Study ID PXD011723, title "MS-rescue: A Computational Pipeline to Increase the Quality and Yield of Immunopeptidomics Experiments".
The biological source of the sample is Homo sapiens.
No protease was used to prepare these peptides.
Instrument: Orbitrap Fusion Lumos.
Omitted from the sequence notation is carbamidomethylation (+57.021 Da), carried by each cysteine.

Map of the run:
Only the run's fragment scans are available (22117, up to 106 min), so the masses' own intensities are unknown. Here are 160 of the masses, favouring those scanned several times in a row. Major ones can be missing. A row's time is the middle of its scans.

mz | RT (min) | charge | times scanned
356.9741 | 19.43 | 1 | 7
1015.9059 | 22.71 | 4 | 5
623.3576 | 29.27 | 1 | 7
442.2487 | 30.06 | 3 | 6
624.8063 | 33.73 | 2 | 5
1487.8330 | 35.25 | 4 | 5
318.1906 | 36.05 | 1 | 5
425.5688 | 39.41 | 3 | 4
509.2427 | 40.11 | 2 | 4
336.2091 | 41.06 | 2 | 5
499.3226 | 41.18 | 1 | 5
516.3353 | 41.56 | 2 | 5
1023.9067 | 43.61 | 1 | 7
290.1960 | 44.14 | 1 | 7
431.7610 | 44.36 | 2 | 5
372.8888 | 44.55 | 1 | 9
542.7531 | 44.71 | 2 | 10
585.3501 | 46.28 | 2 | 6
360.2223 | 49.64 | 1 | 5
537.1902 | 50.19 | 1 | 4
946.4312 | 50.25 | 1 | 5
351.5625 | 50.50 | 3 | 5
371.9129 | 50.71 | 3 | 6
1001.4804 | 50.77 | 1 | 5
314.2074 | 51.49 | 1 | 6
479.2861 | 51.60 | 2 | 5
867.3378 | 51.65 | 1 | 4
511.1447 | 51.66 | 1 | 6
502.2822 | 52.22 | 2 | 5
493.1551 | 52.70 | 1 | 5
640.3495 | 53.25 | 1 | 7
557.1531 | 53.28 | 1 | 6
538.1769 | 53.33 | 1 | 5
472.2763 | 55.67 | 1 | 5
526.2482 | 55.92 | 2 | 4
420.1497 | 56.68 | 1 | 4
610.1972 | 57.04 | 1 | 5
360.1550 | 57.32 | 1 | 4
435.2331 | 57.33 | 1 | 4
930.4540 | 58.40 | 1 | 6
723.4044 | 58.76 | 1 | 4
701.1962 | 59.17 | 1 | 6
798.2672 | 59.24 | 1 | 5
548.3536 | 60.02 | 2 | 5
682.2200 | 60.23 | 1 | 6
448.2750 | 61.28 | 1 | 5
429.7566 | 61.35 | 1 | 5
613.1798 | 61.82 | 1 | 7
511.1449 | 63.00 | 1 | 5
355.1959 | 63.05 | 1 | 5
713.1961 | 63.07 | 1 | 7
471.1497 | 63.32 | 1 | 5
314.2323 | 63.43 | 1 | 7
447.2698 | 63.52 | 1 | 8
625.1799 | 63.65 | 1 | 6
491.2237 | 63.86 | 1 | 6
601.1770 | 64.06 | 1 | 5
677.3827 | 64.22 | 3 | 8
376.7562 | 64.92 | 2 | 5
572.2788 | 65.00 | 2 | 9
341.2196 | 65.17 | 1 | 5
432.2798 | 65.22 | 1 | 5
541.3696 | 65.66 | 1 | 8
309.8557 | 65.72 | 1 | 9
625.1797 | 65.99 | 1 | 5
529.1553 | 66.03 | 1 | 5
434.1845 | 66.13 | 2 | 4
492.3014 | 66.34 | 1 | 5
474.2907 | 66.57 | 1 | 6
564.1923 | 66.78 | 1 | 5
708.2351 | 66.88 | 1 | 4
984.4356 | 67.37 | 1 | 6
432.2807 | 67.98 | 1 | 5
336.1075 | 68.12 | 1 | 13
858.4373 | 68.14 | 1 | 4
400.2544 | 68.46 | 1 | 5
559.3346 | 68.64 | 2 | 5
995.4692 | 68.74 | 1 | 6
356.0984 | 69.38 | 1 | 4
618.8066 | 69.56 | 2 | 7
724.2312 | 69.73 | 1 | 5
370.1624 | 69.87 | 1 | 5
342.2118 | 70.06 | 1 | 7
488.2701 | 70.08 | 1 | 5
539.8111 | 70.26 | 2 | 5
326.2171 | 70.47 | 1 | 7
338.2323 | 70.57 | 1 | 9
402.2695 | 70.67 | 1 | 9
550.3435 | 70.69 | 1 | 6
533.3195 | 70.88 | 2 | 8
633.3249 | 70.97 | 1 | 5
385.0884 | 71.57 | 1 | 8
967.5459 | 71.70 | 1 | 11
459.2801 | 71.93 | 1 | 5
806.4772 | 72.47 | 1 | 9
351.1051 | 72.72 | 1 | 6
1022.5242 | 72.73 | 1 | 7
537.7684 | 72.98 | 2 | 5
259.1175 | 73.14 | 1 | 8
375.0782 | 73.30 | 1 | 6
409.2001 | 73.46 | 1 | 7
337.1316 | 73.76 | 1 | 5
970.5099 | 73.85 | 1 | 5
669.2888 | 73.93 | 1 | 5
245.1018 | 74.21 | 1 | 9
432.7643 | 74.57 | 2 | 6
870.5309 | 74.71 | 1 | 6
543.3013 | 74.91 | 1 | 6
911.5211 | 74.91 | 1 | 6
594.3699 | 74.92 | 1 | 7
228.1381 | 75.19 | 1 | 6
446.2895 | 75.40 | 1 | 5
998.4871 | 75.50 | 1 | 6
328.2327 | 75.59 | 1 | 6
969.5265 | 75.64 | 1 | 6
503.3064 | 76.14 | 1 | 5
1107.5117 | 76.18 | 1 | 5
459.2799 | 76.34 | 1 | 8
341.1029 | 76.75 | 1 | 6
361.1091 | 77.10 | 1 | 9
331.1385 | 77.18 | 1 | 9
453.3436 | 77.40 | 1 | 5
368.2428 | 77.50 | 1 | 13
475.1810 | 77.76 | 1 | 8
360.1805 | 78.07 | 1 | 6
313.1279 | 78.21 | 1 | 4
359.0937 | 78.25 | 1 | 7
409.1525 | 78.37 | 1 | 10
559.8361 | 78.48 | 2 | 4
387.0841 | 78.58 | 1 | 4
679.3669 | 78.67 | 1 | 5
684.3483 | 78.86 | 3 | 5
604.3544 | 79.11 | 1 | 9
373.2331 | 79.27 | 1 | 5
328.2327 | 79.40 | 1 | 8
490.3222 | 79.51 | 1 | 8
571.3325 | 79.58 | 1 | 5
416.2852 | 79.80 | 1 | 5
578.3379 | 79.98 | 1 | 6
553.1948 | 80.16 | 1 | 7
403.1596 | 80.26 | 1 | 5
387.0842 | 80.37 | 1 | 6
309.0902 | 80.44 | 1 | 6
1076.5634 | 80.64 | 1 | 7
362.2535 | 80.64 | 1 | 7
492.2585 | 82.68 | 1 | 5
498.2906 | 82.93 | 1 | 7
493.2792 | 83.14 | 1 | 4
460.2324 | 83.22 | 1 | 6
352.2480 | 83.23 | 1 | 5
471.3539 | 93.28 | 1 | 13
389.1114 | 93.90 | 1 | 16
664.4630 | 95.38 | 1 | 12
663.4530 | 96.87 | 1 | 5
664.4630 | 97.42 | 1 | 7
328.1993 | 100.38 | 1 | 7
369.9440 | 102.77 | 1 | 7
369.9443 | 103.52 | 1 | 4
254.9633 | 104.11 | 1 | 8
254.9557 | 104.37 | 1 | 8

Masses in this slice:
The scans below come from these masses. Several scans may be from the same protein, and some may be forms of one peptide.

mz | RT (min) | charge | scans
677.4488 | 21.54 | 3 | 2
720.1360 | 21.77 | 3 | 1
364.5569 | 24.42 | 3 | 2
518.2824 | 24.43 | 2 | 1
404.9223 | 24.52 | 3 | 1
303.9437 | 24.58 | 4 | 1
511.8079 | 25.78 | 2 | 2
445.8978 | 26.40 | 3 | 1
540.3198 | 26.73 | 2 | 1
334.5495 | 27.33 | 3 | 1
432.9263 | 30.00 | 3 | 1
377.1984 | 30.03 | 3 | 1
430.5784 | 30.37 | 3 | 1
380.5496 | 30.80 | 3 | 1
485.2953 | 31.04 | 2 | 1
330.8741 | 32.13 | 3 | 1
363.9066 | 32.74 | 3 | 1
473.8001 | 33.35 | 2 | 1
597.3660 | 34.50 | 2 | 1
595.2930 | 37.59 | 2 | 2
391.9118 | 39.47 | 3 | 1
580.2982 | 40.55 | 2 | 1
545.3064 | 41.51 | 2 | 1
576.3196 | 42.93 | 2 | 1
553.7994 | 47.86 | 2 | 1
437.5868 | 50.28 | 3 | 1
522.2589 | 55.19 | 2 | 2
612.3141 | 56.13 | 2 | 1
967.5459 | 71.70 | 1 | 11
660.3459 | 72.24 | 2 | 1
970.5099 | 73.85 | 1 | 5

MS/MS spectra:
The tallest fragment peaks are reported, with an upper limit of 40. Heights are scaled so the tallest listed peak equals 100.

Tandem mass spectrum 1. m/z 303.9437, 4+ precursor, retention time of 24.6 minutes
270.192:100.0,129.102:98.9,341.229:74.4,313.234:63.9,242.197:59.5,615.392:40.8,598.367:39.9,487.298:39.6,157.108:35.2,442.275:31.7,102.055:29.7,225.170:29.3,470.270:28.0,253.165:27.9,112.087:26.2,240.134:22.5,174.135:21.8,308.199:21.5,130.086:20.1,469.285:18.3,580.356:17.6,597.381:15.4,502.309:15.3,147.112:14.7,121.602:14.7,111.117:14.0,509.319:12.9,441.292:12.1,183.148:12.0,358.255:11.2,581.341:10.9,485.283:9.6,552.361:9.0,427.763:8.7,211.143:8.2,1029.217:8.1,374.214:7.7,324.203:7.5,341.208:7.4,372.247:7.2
Identified fragments: 102.055 immonium E, 112.087 immonium R-NH3, 129.102 y1-H2O, 130.086 y1-NH3, 147.112 y1, 242.197 a2, 253.165 b2-NH3, 270.192 b2, 308.199 y5^2+, 313.234 a3, 324.203 b3-NH3, 341.229 b3, 372.247 y6^2+, 427.763 y7-H2O^2+, 442.275 a4, 469.285 internal LRAQ, 470.270 b4, 485.283 y4-NH3, 502.309 y4, 580.356 b5-H2O, 581.341 b5-NH3, 598.367 b5, 615.392 y5
Putative peptide: RLAEKLRAQK
Certainty: 0.99
Not ruled out: none
Protein: Pseudouridylate synthase RPUSD4, mitochondrial (RPUSD4, Q96CM3)

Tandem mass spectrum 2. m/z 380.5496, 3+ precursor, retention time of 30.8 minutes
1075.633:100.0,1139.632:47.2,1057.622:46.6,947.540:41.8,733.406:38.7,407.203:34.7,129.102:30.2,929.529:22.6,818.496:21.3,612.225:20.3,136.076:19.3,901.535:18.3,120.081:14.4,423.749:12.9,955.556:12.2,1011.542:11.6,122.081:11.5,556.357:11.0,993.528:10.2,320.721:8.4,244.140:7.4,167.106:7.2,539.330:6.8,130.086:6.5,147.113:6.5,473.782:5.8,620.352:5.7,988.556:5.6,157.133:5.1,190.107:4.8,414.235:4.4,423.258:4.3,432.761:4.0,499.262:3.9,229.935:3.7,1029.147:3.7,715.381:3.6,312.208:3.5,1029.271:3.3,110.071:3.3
Identified fragments: 129.102 y1-H2O, 130.086 y1-NH3, 136.076 immonium Y, 147.113 y1, 244.140 b2, 407.203 b3, 423.749 b7^2+, 556.357 y5-CH4SO, 620.352 y5, 733.406 b6, 929.529 b8-CH4SO, 993.528 b8, 1139.632 p
Putative peptide: RSYLGRLM[+15.9949]K
Certainty: 0.99
Not ruled out: none
Protein: Vacuolar protein sorting-associated protein 52 homolog (VPS52, Q8N1B4)

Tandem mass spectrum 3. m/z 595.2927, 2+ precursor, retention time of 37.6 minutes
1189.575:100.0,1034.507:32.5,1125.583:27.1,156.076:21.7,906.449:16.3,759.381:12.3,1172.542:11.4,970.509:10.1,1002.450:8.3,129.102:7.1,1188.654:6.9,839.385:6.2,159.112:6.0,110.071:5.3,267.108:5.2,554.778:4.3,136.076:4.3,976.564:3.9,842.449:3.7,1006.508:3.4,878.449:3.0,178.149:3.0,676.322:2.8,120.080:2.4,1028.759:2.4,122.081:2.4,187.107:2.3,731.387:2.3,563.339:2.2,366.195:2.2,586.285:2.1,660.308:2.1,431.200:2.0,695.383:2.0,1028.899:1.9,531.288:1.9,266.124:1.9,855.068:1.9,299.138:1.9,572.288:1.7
Identified fragments: 110.071 immonium H, 120.080 immonium F, 156.076 y1, 266.124 y2-H2O, 267.108 y2-NH3, 431.200 y3, 586.285 p-H2O^2+, 660.308 b5, 695.383 b6-CH4SO, 731.387 a6, 759.381 b6, 842.449 b7-CH4SO, 878.449 a7, 906.449 b7, 970.509 b8-CH4SO, 1006.508 a8, 1034.507 b8, 1189.575 p
Putative peptide: RIM[+15.9949]ENVFQH
Certainty: 0.98
Not ruled out: none
Protein: Terminal uridylyltransferase 7 (TUT7, Q5VYS8)

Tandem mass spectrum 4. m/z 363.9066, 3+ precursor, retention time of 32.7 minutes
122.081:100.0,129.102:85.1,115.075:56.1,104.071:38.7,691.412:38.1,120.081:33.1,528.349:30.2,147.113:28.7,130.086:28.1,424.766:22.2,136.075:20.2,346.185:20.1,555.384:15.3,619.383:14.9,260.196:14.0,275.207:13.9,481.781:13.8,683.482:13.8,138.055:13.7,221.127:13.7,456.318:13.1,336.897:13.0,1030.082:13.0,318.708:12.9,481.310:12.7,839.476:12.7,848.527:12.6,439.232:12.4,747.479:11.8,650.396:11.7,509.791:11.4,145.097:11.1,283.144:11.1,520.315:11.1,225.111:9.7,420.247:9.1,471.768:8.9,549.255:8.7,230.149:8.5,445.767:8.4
Identified fragments: 129.102 y1-H2O, 130.086 y1-NH3, 147.113 y1, 260.196 y2, 424.766 y7^2+, 456.318 y4-CH4SO, 481.310 y8^2+, 520.315 y4, 555.384 y5-CH4SO, 619.383 y5, 683.482 y6-CH4SO, 747.479 y6, 848.527 y7
Putative peptide: KITKVM[+15.9949]LLK
Certainty: 0.99
Not ruled out: none
Protein: Histone-lysine N-methyltransferase 2D (KMT2D, O14686)

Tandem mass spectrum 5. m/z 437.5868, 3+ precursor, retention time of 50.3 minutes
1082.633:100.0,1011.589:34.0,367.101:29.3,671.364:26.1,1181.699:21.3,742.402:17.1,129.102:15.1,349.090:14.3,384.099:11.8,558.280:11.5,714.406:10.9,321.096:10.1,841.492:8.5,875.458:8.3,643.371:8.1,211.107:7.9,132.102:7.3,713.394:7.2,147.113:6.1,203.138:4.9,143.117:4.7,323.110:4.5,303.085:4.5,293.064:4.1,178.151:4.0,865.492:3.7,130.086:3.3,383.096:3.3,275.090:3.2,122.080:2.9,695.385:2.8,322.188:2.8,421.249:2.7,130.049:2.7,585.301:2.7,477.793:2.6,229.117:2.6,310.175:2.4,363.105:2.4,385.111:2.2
Identified fragments: 129.102 y1-H2O, 130.049 b1, 130.086 y1-NH3, 147.113 y1, 211.107 b2-H2O, 229.117 b2, 310.175 y2, 421.249 y6^2+, 477.793 y7^2+, 585.301 y4, 713.394 y5, 841.492 y6, 1011.589 y8, 1082.633 y9, 1181.699 y10
Putative peptide: [+42.0106]-SVAGLKKQFYK
Certainty: 0.99
Not ruled out: none
Protein: Endophilin-A2 (SH3GL1, Q99961)

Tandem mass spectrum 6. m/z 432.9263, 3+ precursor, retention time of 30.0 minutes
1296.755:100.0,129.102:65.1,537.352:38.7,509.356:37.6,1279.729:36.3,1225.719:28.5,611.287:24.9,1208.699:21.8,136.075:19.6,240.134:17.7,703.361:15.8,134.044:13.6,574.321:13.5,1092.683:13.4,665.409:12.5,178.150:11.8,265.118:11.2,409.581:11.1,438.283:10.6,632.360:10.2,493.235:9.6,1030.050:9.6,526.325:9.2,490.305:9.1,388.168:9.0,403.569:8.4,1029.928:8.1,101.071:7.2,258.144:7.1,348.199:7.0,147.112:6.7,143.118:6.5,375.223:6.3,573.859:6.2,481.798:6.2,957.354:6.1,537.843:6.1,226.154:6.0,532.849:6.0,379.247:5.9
Identified fragments: 101.071 immonium Q, 134.044 y1, 375.223 y3, 438.283 b4, 509.356 a5, 537.352 b5, 573.859 b10-NH3^2+, 632.360 y5, 665.409 b6, 1208.699 y10-NH3, 1225.719 y10, 1296.755 p
Putative peptide: APRLVQKEKID
Certainty: 0.99
Not ruled out: none
Protein: Phosphatidylinositol-3-phosphatase SAC1 (SACM1L, Q9NTJ5)

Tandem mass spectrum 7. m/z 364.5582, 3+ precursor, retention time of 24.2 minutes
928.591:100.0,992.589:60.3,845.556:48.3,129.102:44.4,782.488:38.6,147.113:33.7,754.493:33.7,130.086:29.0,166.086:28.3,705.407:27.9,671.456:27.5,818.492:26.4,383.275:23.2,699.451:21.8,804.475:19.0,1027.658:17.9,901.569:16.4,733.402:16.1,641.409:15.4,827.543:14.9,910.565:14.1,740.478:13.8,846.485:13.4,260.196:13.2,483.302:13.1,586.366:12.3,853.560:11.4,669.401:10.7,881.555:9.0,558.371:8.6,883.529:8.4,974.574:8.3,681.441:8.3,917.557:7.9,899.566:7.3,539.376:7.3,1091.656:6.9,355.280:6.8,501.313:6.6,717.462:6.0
Identified fragments: 129.102 y1-H2O, 130.086 y1-NH3, 147.113 y1, 260.196 y2, 827.543 y7-H2O, 845.556 y7, 881.555 b8-CH4SO, 928.591 y8-CH4SO, 974.574 y8-H2O, 992.589 y8, 1091.656 p
Putative peptide: VM[+15.9949]SKRTILK
Certainty: 0.98
Not ruled out: none
Protein: Large ribosomal subunit protein mL42 (MRPL42, Q9Y6G3)

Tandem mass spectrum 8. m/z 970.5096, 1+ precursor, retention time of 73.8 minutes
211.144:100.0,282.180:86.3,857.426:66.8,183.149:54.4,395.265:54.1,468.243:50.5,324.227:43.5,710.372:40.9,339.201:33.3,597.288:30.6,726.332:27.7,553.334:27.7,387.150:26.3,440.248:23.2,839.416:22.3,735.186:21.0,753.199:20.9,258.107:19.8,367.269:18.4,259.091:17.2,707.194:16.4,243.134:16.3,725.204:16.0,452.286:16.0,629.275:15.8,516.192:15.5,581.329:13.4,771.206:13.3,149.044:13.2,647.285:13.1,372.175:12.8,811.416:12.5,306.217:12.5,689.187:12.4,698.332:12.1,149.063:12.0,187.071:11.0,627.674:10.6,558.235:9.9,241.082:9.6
Identified fragments: 183.149 a2, 187.071 internal GE, 211.144 b2, 241.082 internal EE-H2O, 243.134 y2-H2O, 258.107 internal AGE, 259.091 internal EE, 282.180 internal PLA, 324.227 b3, 339.201 internal PLAG, 367.269 a4, 372.175 y3-H2O, 387.150 internal AGEE, 395.265 b4, 452.286 b5, 468.243 internal PLAGE, 553.334 a6, 558.235 y5-H2O, 581.329 b6, 597.288 internal PLAGEE, 629.275 y6-H2O, 647.285 y6, 710.372 b7, 811.416 a8, 839.416 b8, 857.426 y8
Putative peptide: LPLAGEEEL
Certainty: 0.99
Not ruled out: none
Protein: Zinc finger matrin-type protein 3 (ZMAT3, Q9HA38)

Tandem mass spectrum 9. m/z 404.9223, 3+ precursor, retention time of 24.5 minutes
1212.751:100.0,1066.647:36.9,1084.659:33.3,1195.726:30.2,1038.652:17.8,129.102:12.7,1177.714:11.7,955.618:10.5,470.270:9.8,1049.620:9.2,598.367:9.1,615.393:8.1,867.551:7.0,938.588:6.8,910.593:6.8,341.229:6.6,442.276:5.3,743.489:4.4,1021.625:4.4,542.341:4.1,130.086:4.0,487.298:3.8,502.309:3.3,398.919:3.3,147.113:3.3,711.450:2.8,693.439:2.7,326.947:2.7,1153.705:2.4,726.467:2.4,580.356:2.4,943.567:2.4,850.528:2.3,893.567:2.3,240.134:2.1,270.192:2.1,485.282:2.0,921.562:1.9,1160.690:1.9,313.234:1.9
The same neutral mass as scan 1, at another charge and at about the same time. Shared peaks include that scan's b2, b3, b4, b5, y1, y4 and y5.
Identified fragments: 129.102 y1-H2O, 130.086 y1-NH3, 147.113 y1, 270.192 b2, 313.234 a3, 341.229 b3, 398.919 p-H2O^3+, 442.276 a4, 470.270 b4, 485.282 y4-NH3, 502.309 y4, 580.356 b5-H2O, 598.367 b5, 615.393 y5, 693.439 b6-H2O, 711.450 b6, 726.467 y6-NH3, 743.489 y6, 850.528 b7-NH3, 867.551 b7, 910.593 a8, 921.562 b8-NH3, 938.588 b8, 943.567 y8, 1038.652 a9, 1049.620 b9-NH3, 1066.647 b9, 1212.751 p
Putative peptide: RLAEKLRAQK
Certainty: 0.99
Not ruled out: none
Protein: Pseudouridylate synthase RPUSD4, mitochondrial (RPUSD4, Q96CM3)

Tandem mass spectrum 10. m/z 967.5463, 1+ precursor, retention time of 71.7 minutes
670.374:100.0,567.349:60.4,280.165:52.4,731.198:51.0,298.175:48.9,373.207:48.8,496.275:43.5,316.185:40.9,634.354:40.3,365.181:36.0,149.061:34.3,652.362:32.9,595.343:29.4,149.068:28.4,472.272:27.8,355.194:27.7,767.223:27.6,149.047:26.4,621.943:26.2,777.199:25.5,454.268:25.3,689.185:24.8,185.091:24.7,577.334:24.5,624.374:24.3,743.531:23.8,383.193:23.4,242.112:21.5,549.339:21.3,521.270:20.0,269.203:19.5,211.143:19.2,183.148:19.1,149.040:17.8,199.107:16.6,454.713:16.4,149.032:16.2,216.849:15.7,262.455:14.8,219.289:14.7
Identified fragments: 183.148 a2, 185.091 internal PS, 199.107 internal PT, 211.143 b2, 242.112 internal GPS, 298.175 b3, 316.185 y3, 355.194 y4-H2O, 373.207 y4, 383.193 internal PSPT, 454.268 y5-H2O, 472.272 y5, 496.275 b5, 567.349 a6, 577.334 b6-H2O, 595.343 b6, 634.354 b7-H2O, 652.362 b7, 670.374 y7
Putative peptide: LPSPTVGPSL
Certainty: 0.99
Not ruled out: none
Protein: Trinucleotide repeat-containing gene 18 protein (TNRC18, O15417)

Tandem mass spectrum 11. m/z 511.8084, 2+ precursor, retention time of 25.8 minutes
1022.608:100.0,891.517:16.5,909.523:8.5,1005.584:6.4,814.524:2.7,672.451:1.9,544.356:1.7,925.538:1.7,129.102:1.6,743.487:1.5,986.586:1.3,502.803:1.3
Identified fragments: 502.803 p-H2O^2+, 544.356 y4, 672.451 y5, 743.487 y6, 814.524 y7, 891.517 b8, 1022.608 p
Putative peptide: [-17.0265]-QPAAKRQKL
Certainty: 0.99
Not ruled out: none
Protein: Metastasis-associated protein MTA2 (MTA2, O94776)

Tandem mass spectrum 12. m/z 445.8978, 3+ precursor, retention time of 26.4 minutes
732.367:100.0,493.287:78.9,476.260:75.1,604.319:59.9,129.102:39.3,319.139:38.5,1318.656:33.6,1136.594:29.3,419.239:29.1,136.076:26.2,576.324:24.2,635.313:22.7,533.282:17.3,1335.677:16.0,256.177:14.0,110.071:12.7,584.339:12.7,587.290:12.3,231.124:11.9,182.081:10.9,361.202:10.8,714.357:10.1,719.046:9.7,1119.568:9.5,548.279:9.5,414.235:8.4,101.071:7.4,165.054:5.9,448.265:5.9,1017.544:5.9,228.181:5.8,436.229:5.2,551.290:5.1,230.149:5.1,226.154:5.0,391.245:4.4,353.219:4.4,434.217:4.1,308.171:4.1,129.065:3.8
Identified fragments: 101.071 immonium Q, 110.071 immonium H, 136.076 immonium Y, 182.081 y1, 228.181 a2, 230.149 internal TK, 256.177 b2, 319.139 y2, 391.245 a3, 414.235 internal PSTK, 419.239 b3, 448.265 a4, 476.260 b4, 548.279 y4, 551.290 internal PSTKH, 576.324 a5, 587.290 b5-NH3, 604.319 b5, 635.313 y5, 714.357 y6-H2O, 732.367 y6, 1017.544 b9, 1136.594 b10-H2O, 1335.677 p
Putative peptide: RVYGQPSTKHY
Certainty: 0.99
Not ruled out: none
Protein: E3 ubiquitin-protein ligase TRIM8 (TRIM8, Q9BZR9)

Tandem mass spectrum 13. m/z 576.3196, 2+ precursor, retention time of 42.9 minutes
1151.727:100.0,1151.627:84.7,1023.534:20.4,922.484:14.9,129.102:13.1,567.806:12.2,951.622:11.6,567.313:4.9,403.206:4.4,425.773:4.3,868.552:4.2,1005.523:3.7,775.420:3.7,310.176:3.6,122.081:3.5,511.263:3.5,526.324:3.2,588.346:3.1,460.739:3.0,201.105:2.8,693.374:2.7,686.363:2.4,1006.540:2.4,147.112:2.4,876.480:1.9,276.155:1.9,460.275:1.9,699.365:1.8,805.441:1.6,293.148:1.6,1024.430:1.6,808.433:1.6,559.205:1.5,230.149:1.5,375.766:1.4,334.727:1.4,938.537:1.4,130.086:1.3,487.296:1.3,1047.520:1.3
Identified fragments: 129.102 y1-H2O, 130.086 y1-NH3, 147.112 y1, 230.149 b2, 276.155 y2, 460.275 y4, 567.313 p-H2O^2+, 567.806 p-NH3^2+, 775.420 y7, 805.441 b7, 876.480 b8, 922.484 y8, 1005.523 b9, 1023.534 y9, 1151.627 p
Putative peptide: KTFSEVLAEK
Certainty: 0.99
Not ruled out: none
Protein: Zinc finger CCCH domain-containing protein 11A (ZC3H11A, O75152)

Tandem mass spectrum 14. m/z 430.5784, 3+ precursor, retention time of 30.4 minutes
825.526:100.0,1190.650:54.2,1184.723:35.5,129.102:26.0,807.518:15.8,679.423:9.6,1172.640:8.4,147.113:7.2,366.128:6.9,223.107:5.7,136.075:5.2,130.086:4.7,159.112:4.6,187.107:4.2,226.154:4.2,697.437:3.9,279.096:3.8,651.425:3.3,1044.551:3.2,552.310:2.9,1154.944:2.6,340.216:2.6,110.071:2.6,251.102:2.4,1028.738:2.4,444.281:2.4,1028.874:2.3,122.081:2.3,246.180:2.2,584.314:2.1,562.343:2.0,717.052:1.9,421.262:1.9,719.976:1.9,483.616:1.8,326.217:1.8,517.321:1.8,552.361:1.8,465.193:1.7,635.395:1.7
Identified fragments: 129.102 y1-H2O, 130.086 y1-NH3, 136.075 immonium Y, 147.113 y1, 159.112 a2, 187.107 b2, 223.107 internal SY-CO, 226.154 internal KP, 246.180 y2, 251.102 internal SY, 279.096 internal YD, 366.128 internal SYD, 444.281 y4, 465.193 b4, 552.310 y9^2+, 679.423 internal PRKPTV, 807.518 y7-H2O, 825.526 y7, 1044.551 b9, 1172.640 y10-H2O, 1190.650 y10
Putative peptide: VSYDPRKPTVK
Certainty: 0.99
Not ruled out: none
Protein: Elongin-A (ELOA, Q14241)

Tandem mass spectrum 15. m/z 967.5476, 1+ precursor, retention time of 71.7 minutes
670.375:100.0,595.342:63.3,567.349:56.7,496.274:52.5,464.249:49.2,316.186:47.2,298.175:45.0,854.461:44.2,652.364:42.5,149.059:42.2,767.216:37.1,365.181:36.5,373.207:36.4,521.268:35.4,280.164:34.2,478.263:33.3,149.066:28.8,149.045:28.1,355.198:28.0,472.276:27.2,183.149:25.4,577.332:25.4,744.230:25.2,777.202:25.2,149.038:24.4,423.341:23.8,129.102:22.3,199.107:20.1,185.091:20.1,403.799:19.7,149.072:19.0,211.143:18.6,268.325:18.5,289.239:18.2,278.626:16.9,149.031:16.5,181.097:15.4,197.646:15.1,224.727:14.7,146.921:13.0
The same precursor as scan 10 and at about the same time. Recurring here: that scan's b3, b5, b6, b7, y3, y4, y5 and y7.
Identified fragments: 181.097 internal PT-H2O, 183.149 a2, 185.091 internal PS, 199.107 internal PT, 211.143 b2, 298.175 b3, 316.186 y3, 355.198 y4-H2O, 373.207 y4, 472.276 y5, 478.263 b5-H2O, 496.274 b5, 567.349 a6, 577.332 b6-H2O, 595.342 b6, 652.364 b7, 670.375 y7, 854.461 y9
Putative peptide: LPSPTVGPSL
Certainty: 0.99
Not ruled out: none
Protein: Trinucleotide repeat-containing gene 18 protein (TNRC18, O15417)

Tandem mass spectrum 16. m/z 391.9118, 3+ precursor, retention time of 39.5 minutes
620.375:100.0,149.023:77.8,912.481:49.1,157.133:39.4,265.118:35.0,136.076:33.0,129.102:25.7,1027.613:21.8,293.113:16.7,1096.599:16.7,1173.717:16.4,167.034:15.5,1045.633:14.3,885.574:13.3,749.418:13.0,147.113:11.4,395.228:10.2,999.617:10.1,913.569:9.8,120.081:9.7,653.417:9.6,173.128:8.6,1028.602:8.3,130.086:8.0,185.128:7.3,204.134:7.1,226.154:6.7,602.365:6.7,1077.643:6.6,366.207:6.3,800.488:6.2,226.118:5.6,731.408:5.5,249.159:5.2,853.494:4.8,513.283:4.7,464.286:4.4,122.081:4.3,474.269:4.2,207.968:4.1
Identified fragments: 120.081 immonium F, 129.102 y1-H2O, 130.086 y1-NH3, 147.113 y1, 249.159 b4^2+, 653.417 b5, 800.488 b6, 885.574 a7, 913.569 b7, 999.617 a8, 1027.613 b8, 1173.717 p
Putative peptide: RLLNRFLNK
Certainty: 0.90
Not ruled out: none
Protein: Cytoplasmic aconitate hydratase (ACO1, P21399)

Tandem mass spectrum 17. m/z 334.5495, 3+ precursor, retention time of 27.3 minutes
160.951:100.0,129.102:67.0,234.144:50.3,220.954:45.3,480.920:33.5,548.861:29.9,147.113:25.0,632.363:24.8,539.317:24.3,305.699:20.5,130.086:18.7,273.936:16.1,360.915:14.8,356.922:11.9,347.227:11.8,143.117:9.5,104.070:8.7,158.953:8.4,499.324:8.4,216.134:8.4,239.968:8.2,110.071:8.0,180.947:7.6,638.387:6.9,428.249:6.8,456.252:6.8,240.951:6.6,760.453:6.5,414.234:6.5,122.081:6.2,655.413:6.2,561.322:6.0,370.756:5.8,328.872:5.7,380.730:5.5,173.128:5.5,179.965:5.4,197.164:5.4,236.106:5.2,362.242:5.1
Identified fragments: 129.102 y1-H2O, 130.086 y1-NH3, 147.113 y1, 216.134 y2-H2O, 234.144 y2, 328.872 p-NH3^3+, 347.227 y3, 380.730 y7^2+, 414.234 internal KADV, 428.249 internal LKAD, 539.317 b5-NH3, 561.322 y5, 632.363 y6, 638.387 b6-NH3, 655.413 b6, 760.453 y7
Putative peptide: KLKADVISK
Certainty: 0.99
Not ruled out: none
Protein: Flap endonuclease GEN homolog 1 (GEN1, Q17RS7)

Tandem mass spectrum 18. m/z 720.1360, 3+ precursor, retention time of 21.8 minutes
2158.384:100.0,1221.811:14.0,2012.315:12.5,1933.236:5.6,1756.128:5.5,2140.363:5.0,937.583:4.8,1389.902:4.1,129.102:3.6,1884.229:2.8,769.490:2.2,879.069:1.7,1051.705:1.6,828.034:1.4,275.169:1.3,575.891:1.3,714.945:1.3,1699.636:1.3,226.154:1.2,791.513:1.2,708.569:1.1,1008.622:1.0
Identified fragments: 226.154 b2, 275.169 y2, 575.891 b11^2+, 769.490 y7, 937.583 y9, 1008.622 y10, 1051.705 b10, 1221.811 b12, 1389.902 b14, 1756.128 b18, 1884.229 b19, 1933.236 y19, 2012.315 b20, 2158.384 p
Putative peptide: PKGKKAKGKKVAPAPAVVKKQ
Certainty: 0.90
Not ruled out: none
Protein: Large ribosomal subunit protein eL8 (RPL7A, P62424)

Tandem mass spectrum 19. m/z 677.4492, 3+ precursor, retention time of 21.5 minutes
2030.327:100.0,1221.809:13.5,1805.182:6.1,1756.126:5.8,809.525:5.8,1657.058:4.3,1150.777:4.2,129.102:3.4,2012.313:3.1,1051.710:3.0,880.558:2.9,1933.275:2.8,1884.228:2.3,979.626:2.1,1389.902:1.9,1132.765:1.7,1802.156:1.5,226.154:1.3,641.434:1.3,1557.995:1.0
Relative to scan 18, this peptide measures about 128.06 Da lighter. Shared peaks include that scan's b2, b10, b12, b14, b18 and b19. Shifted by that mass: scan 18's y7 to 641.434 (y6 here), y9 to 809.525 (y8 here), y10 to 880.558 (y9 here), y19 to 1805.182 (y18 here).
Identified fragments: 129.102 y1-H2O, 226.154 b2, 641.434 y6, 809.525 y8, 880.558 y9, 979.626 y10, 1051.710 b10, 1132.765 b11-H2O, 1150.777 b11, 1221.809 b12, 1389.902 b14, 1557.995 b16, 1657.058 b17, 1756.126 b18, 1805.182 y18, 1884.228 b19, 1933.275 y19, 2030.327 p
Putative peptide: PKGKKAKGKKVAPAPAVVKK
Certainty: 0.99
Not ruled out: none
Protein: Large ribosomal subunit protein eL8 (RPL7A, P62424)

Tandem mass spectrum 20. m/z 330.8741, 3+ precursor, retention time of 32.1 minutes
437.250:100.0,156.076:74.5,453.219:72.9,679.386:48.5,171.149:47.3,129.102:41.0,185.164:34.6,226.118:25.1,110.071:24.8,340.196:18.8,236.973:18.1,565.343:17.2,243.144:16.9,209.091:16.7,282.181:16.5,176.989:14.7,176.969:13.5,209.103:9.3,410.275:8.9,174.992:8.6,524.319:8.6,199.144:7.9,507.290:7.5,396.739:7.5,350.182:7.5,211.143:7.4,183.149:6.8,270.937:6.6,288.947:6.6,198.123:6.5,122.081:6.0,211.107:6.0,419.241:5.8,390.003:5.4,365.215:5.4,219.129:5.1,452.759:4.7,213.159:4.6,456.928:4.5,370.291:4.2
Identified fragments: 110.071 immonium H, 156.076 y1, 171.149 a2, 183.149 internal PI-CO, 185.164 internal VI-CO, 199.144 b2, 209.103 y2-H2O, 211.143 internal PI, 213.159 internal VI, 219.129 y4^2+, 243.144 internal NK, 282.181 internal PIA, 340.196 y3, 396.739 y7^2+, 410.275 internal KPIA, 419.241 y4-H2O, 437.250 y4, 565.343 y5, 679.386 y6
Putative peptide: VVINKPIAH
Certainty: 0.99
Not ruled out: none
Protein: AP-4 complex subunit beta-1 (AP4B1, Q9Y6B7)

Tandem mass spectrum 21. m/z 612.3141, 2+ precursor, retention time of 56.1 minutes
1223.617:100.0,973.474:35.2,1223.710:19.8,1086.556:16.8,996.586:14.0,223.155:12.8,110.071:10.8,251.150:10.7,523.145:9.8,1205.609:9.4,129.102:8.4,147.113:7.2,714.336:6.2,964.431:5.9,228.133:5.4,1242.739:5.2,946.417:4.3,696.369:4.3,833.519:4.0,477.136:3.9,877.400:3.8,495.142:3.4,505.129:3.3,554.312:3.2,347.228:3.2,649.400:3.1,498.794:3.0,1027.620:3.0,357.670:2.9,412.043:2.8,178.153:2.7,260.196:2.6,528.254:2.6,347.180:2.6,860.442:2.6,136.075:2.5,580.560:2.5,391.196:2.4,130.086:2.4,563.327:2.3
Identified fragments: 110.071 immonium H, 129.102 y1-H2O, 130.086 y1-NH3, 136.075 immonium Y, 147.113 y1, 223.155 a2, 251.150 b2, 260.196 y2, 347.180 b3-H2O, 347.228 y3, 357.670 b5^2+, 391.196 internal LNY, 528.254 b4, 696.369 y5, 714.336 b5, 877.400 b6, 946.417 b7-H2O, 964.431 b7, 973.474 y7, 1086.556 y8, 1223.617 p
Putative peptide: HLNYWYSLK
Certainty: 0.99
Not ruled out: none
Protein: ATP-binding cassette sub-family G member 1 (ABCG1, P45844) (or a close relative)

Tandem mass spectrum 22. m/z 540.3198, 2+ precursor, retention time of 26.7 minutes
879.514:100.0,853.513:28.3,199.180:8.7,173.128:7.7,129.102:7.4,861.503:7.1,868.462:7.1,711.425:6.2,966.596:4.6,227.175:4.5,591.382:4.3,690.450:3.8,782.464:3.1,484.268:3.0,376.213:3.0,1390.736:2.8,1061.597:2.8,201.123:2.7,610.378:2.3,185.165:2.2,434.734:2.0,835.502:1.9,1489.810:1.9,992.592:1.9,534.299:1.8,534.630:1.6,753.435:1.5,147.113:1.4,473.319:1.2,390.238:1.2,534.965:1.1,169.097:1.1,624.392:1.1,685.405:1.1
Identified fragments: 129.102 y1-H2O, 147.113 y1, 169.097 internal PA, 173.128 a2, 201.123 b2, 473.319 y4, 610.378 y5, 711.425 y6, 782.464 y7, 861.503 y8-H2O, 879.514 y8, 992.592 y9
Putative peptide: SLPATHIRGK
Certainty: 0.99
Not ruled out: none
Protein: Metastasis-associated protein MTA2 (MTA2, O94776) (or a close relative)

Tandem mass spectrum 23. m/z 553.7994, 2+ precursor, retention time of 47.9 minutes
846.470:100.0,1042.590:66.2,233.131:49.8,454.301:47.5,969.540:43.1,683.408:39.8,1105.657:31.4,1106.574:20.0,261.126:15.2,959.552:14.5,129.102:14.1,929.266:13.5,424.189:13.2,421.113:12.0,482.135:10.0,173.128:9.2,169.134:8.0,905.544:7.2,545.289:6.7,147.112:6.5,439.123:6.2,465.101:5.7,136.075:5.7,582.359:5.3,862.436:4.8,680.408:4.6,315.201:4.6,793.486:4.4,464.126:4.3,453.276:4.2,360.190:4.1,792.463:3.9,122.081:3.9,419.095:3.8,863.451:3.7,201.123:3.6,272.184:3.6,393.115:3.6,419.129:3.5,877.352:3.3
Identified fragments: 129.102 y1-H2O, 136.075 immonium Y, 147.112 y1, 233.131 a2, 261.126 b2, 360.190 b3-CH4SO, 424.189 b3, 454.301 y4, 545.289 p-NH3^2+, 582.359 y5, 683.408 y6, 846.470 y7, 959.552 y8
Putative peptide: M[+15.9949]LYTQPPLK
Certainty: 0.99
Not ruled out: none
Protein: Mediator of RNA polymerase II transcription subunit 15 (MED15, Q96RN5)

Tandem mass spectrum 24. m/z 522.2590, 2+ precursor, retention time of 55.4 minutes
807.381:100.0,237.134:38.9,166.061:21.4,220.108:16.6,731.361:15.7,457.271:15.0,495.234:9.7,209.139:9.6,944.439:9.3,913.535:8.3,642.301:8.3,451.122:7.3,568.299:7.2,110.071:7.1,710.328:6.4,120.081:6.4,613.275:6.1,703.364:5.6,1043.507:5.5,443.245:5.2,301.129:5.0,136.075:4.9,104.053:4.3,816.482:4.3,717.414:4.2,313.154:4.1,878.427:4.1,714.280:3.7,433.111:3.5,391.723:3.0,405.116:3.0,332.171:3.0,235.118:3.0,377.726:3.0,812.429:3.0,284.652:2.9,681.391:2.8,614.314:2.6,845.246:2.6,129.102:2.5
Identified fragments: 110.071 immonium H, 120.081 immonium F, 136.075 immonium Y, 209.139 a2, 235.118 internal HP, 237.134 b2, 284.652 b5^2+, 301.129 internal HY, 313.154 y2, 332.171 internal HPP, 495.234 internal PPHY, 568.299 b5, 613.275 y4, 642.301 internal PPHYF, 703.364 a6, 710.328 y5, 731.361 b6, 807.381 y6, 878.427 b7, 944.439 y7, 1043.507 p
Putative peptide: VHPPHYFF
Certainty: 0.99
Not ruled out: none
Protein: F-box only protein 3 (FBXO3, Q9UK99)

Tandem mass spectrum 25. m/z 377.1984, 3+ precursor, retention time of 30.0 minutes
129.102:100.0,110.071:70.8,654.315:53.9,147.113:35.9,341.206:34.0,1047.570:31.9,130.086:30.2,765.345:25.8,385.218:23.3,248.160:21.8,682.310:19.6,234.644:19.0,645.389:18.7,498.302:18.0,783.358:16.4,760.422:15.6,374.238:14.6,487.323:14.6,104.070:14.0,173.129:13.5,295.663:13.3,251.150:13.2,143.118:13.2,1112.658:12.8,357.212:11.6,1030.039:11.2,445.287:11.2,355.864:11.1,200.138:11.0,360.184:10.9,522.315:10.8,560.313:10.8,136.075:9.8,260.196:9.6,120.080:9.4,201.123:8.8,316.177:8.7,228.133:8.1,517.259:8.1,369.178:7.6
Identified fragments: 110.071 immonium H, 120.080 immonium F, 129.102 y1-H2O, 130.086 y1-NH3, 147.113 y1, 248.160 y2, 251.150 b2, 355.864 p-CH4SO^3+, 654.315 a5, 682.310 b5, 765.345 b6-H2O, 783.358 b6
Putative peptide: HLM[+15.9949]FHTVTK
Certainty: 0.99
Not ruled out: none
Protein: AT-rich interactive domain-containing protein 2 (ARID2, Q68CP9)

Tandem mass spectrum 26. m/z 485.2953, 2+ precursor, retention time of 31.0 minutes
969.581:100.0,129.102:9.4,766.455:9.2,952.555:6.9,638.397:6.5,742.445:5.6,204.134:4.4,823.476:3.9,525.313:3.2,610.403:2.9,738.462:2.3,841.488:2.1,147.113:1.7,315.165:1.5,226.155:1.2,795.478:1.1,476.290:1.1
Identified fragments: 129.102 y1-H2O, 147.113 y1, 204.134 y2, 315.165 y3-NH3, 476.290 p-H2O^2+, 525.313 b5, 610.403 a6, 638.397 b6, 738.462 a7, 766.455 b7, 795.478 y8-H2O, 823.476 b8, 969.581 p
Putative peptide: RLGPTLQGK
Certainty: 0.99
Not ruled out: none
Protein: Glycogen debranching enzyme (AGL, P35573)

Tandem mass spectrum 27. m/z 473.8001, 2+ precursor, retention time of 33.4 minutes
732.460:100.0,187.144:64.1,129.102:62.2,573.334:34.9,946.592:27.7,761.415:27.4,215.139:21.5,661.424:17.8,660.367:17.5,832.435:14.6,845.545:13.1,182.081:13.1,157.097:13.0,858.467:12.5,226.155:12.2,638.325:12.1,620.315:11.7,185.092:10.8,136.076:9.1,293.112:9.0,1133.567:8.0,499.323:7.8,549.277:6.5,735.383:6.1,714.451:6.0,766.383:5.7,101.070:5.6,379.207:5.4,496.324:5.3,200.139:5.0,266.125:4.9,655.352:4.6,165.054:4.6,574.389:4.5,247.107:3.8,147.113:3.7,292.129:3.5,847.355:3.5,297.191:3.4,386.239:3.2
Identified fragments: 129.102 y1-H2O, 147.113 y1, 187.144 a2, 215.139 b2, 386.239 internal ASVK, 574.389 y5, 661.424 y6, 714.451 y7-H2O, 732.460 y7, 845.545 y8, 946.592 p
Putative peptide: TLASVKISK
Certainty: 0.99
Not ruled out: none
Protein: Coatomer subunit alpha (COPA, P53621)

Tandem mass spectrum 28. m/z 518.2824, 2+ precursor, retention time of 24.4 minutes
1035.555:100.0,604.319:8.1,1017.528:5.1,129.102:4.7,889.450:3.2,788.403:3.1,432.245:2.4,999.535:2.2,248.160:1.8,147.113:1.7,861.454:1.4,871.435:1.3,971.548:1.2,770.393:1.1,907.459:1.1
Relative to scan 12, the neutral mass is about 300.12 Da lighter. Recurring here: scan 12's b5. Shifted by that mass: that scan's y4 to 248.160 (y2 here), y6 to 432.245 (y4 here).
Identified fragments: 129.102 y1-H2O, 147.113 y1, 248.160 y2, 432.245 y4, 604.319 b5, 770.393 b7-H2O, 788.403 b7, 861.454 a8, 871.435 b8-H2O, 889.450 b8, 1035.555 p
Putative peptide: RVYGQPSTK
Certainty: 0.90
Not ruled out: none
Protein: E3 ubiquitin-protein ligase TRIM8 (TRIM8, Q9BZR9)

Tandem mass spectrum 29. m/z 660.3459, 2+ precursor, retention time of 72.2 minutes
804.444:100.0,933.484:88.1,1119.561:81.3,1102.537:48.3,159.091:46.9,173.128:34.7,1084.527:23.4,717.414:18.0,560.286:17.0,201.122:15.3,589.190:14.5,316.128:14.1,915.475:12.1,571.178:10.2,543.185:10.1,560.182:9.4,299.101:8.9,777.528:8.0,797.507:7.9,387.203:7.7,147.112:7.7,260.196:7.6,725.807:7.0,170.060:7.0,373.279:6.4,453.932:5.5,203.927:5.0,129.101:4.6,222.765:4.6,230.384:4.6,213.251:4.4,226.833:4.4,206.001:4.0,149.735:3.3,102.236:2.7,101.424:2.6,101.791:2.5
Identified fragments: 129.101 y1-H2O, 147.112 y1, 159.091 immonium W, 173.128 a2, 201.122 b2, 260.196 y2, 316.128 internal WE, 373.279 y3, 387.203 b3, 560.286 y9^2+, 717.414 y6, 804.444 y7, 915.475 y8-H2O, 933.484 y8, 1102.537 y9-NH3, 1119.561 y9
Putative peptide: SLWESSQELLK
Certainty: 0.99
Not ruled out: none
Protein: Cohesin subunit SA-1 (STAG1, Q8WVM7)

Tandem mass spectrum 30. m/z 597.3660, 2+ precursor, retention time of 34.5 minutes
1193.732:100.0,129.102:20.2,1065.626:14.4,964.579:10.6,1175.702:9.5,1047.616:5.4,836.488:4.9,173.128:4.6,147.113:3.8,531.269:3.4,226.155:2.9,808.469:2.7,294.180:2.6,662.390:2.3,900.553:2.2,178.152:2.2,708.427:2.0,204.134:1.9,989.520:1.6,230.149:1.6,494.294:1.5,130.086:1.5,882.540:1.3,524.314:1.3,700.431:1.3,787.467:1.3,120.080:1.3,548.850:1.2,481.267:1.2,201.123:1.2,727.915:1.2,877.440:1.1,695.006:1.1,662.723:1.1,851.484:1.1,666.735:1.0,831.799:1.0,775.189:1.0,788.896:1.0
Identified fragments: 120.080 immonium F, 129.102 y1-H2O, 130.086 y1-NH3, 147.113 y1, 230.149 b2, 294.180 y2, 494.294 y4, 524.314 b9^2+, 700.431 b6, 708.427 y6, 787.467 b7, 836.488 y7, 882.540 b8-H2O, 900.553 b8, 964.579 y8, 1047.616 b9, 1065.626 y9
Putative peptide: KTKQTISLFK
Certainty: 0.99
Not ruled out: none
Protein: E3 ubiquitin-protein ligase CBL (CBL, P22681)

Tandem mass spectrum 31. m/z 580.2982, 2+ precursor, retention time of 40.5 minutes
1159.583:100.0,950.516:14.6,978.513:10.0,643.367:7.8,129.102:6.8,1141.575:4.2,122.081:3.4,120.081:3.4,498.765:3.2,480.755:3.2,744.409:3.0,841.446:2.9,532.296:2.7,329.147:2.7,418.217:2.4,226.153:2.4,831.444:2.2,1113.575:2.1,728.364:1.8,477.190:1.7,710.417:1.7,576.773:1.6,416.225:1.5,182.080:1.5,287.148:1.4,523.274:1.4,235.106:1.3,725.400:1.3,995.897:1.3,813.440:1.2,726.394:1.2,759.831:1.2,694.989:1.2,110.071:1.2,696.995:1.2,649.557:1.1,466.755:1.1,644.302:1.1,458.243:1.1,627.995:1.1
Identified fragments: 120.081 immonium F, 182.080 y1, 287.148 b2-NH3, 329.147 y2, 416.225 b7^2+, 418.217 b3, 480.755 b8-H2O^2+, 643.367 b5, 726.394 b6-H2O, 744.409 b6, 813.440 b7-H2O, 831.444 b7, 950.516 a8, 978.513 b8, 1159.583 p
Putative peptide: FRNPKTSFY
Certainty: 0.99
Not ruled out: none
Protein: Glycogen debranching enzyme (AGL, P35573)

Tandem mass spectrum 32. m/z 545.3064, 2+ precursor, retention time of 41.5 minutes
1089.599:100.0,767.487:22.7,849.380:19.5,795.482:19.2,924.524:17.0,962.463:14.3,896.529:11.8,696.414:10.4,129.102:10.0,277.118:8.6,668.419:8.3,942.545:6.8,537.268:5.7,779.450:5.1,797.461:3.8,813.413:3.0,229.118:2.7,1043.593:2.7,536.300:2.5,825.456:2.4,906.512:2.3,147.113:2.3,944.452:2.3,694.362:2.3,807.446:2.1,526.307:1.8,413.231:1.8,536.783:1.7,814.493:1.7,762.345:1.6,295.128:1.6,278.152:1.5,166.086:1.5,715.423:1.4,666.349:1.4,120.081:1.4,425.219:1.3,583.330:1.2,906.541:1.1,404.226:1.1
Identified fragments: 120.081 immonium F, 166.086 y1, 277.118 y2-H2O, 295.128 y2, 526.307 b5, 536.300 p-H2O^2+, 583.330 b6, 668.419 a7, 696.414 b7, 767.487 a8, 795.482 b8, 896.529 a9, 906.512 b9-H2O, 924.524 b9, 1089.599 p
Putative peptide: RPSGKGIVEF
Certainty: 0.99
Not ruled out: none
Protein: Non-POU domain-containing octamer-binding protein (NONO, Q15233)

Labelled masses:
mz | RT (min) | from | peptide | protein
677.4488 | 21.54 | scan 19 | PKGKKAKGKKVAPAPAVVKK | RPL7A
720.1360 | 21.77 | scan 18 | PKGKKAKGKKVAPAPAVVKKQ | RPL7A
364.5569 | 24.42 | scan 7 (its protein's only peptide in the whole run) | VM[+15.9949]SKRTILK | MRPL42 (rests on one peptide)
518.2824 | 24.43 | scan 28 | RVYGQPSTK | TRIM8
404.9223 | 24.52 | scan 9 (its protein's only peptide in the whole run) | RLAEKLRAQK | RPUSD4 (rests on one peptide)
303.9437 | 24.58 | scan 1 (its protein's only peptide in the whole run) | RLAEKLRAQK | RPUSD4 (rests on one peptide)
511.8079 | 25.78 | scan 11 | [-17.0265]-QPAAKRQKL | MTA2
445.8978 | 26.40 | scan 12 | RVYGQPSTKHY | TRIM8
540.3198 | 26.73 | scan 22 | SLPATHIRGK | MTA2 (or a close relative)
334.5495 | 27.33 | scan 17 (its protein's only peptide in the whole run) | KLKADVISK | GEN1 (rests on one peptide)
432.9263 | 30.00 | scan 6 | APRLVQKEKID | SACM1L
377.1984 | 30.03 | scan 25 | HLM[+15.9949]FHTVTK | ARID2
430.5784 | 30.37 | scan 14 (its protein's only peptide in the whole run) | VSYDPRKPTVK | ELOA (rests on one peptide)
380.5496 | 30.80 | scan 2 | RSYLGRLM[+15.9949]K | VPS52
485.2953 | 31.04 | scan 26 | RLGPTLQGK | AGL
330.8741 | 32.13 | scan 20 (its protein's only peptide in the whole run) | VVINKPIAH | AP4B1 (rests on one peptide)
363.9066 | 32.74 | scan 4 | KITKVM[+15.9949]LLK | KMT2D
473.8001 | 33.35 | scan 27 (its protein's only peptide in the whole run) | TLASVKISK | COPA (rests on one peptide)
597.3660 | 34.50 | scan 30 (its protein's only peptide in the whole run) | KTKQTISLFK | CBL (rests on one peptide)
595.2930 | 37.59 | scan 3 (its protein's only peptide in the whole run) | RIM[+15.9949]ENVFQH | TUT7 (rests on one peptide)
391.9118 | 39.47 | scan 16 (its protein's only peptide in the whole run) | RLLNRFLNK | ACO1 (rests on one peptide)
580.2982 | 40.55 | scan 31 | FRNPKTSFY | AGL
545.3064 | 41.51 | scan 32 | RPSGKGIVEF | NONO
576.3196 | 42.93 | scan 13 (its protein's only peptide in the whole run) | KTFSEVLAEK | ZC3H11A (rests on one peptide)
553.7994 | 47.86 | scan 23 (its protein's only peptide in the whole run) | M[+15.9949]LYTQPPLK | MED15 (rests on one peptide)
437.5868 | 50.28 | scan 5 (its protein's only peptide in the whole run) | [+42.0106]-SVAGLKKQFYK | SH3GL1 (rests on one peptide)
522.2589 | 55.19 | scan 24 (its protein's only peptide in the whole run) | VHPPHYFF | FBXO3 (rests on one peptide)
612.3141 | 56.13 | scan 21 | HLNYWYSLK | ABCG1 (or a close relative)
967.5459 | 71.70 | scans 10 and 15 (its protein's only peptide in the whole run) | LPSPTVGPSL | TNRC18 (rests on one peptide)
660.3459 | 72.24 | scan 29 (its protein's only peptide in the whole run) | SLWESSQELLK | STAG1 (rests on one peptide)
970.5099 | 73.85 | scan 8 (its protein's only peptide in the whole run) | LPLAGEEEL | ZMAT3 (rests on one peptide)

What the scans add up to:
- Scans 11 and 22: 2 peptides of Metastasis-associated protein MTA2 (MTA2, O94776). These scans cover residues 96-105 and 588-596 of its 668 residues. 1 of the peptides could also come from a close relative.
- Scans 12 and 28: 2 peptides of E3 ubiquitin-protein ligase TRIM8 (TRIM8, Q9BZR9). These scans cover residues 538-548 of its 551 residues.
- Scans 18 and 19: 2 peptides of Large ribosomal subunit protein eL8 (RPL7A, P62424). These scans cover residues 2-22 of its 266 residues.
- Scans 26 and 31: 2 peptides of Glycogen debranching enzyme (AGL, P35573). These scans cover residues 34-42 and 751-759 of its 1532 residues.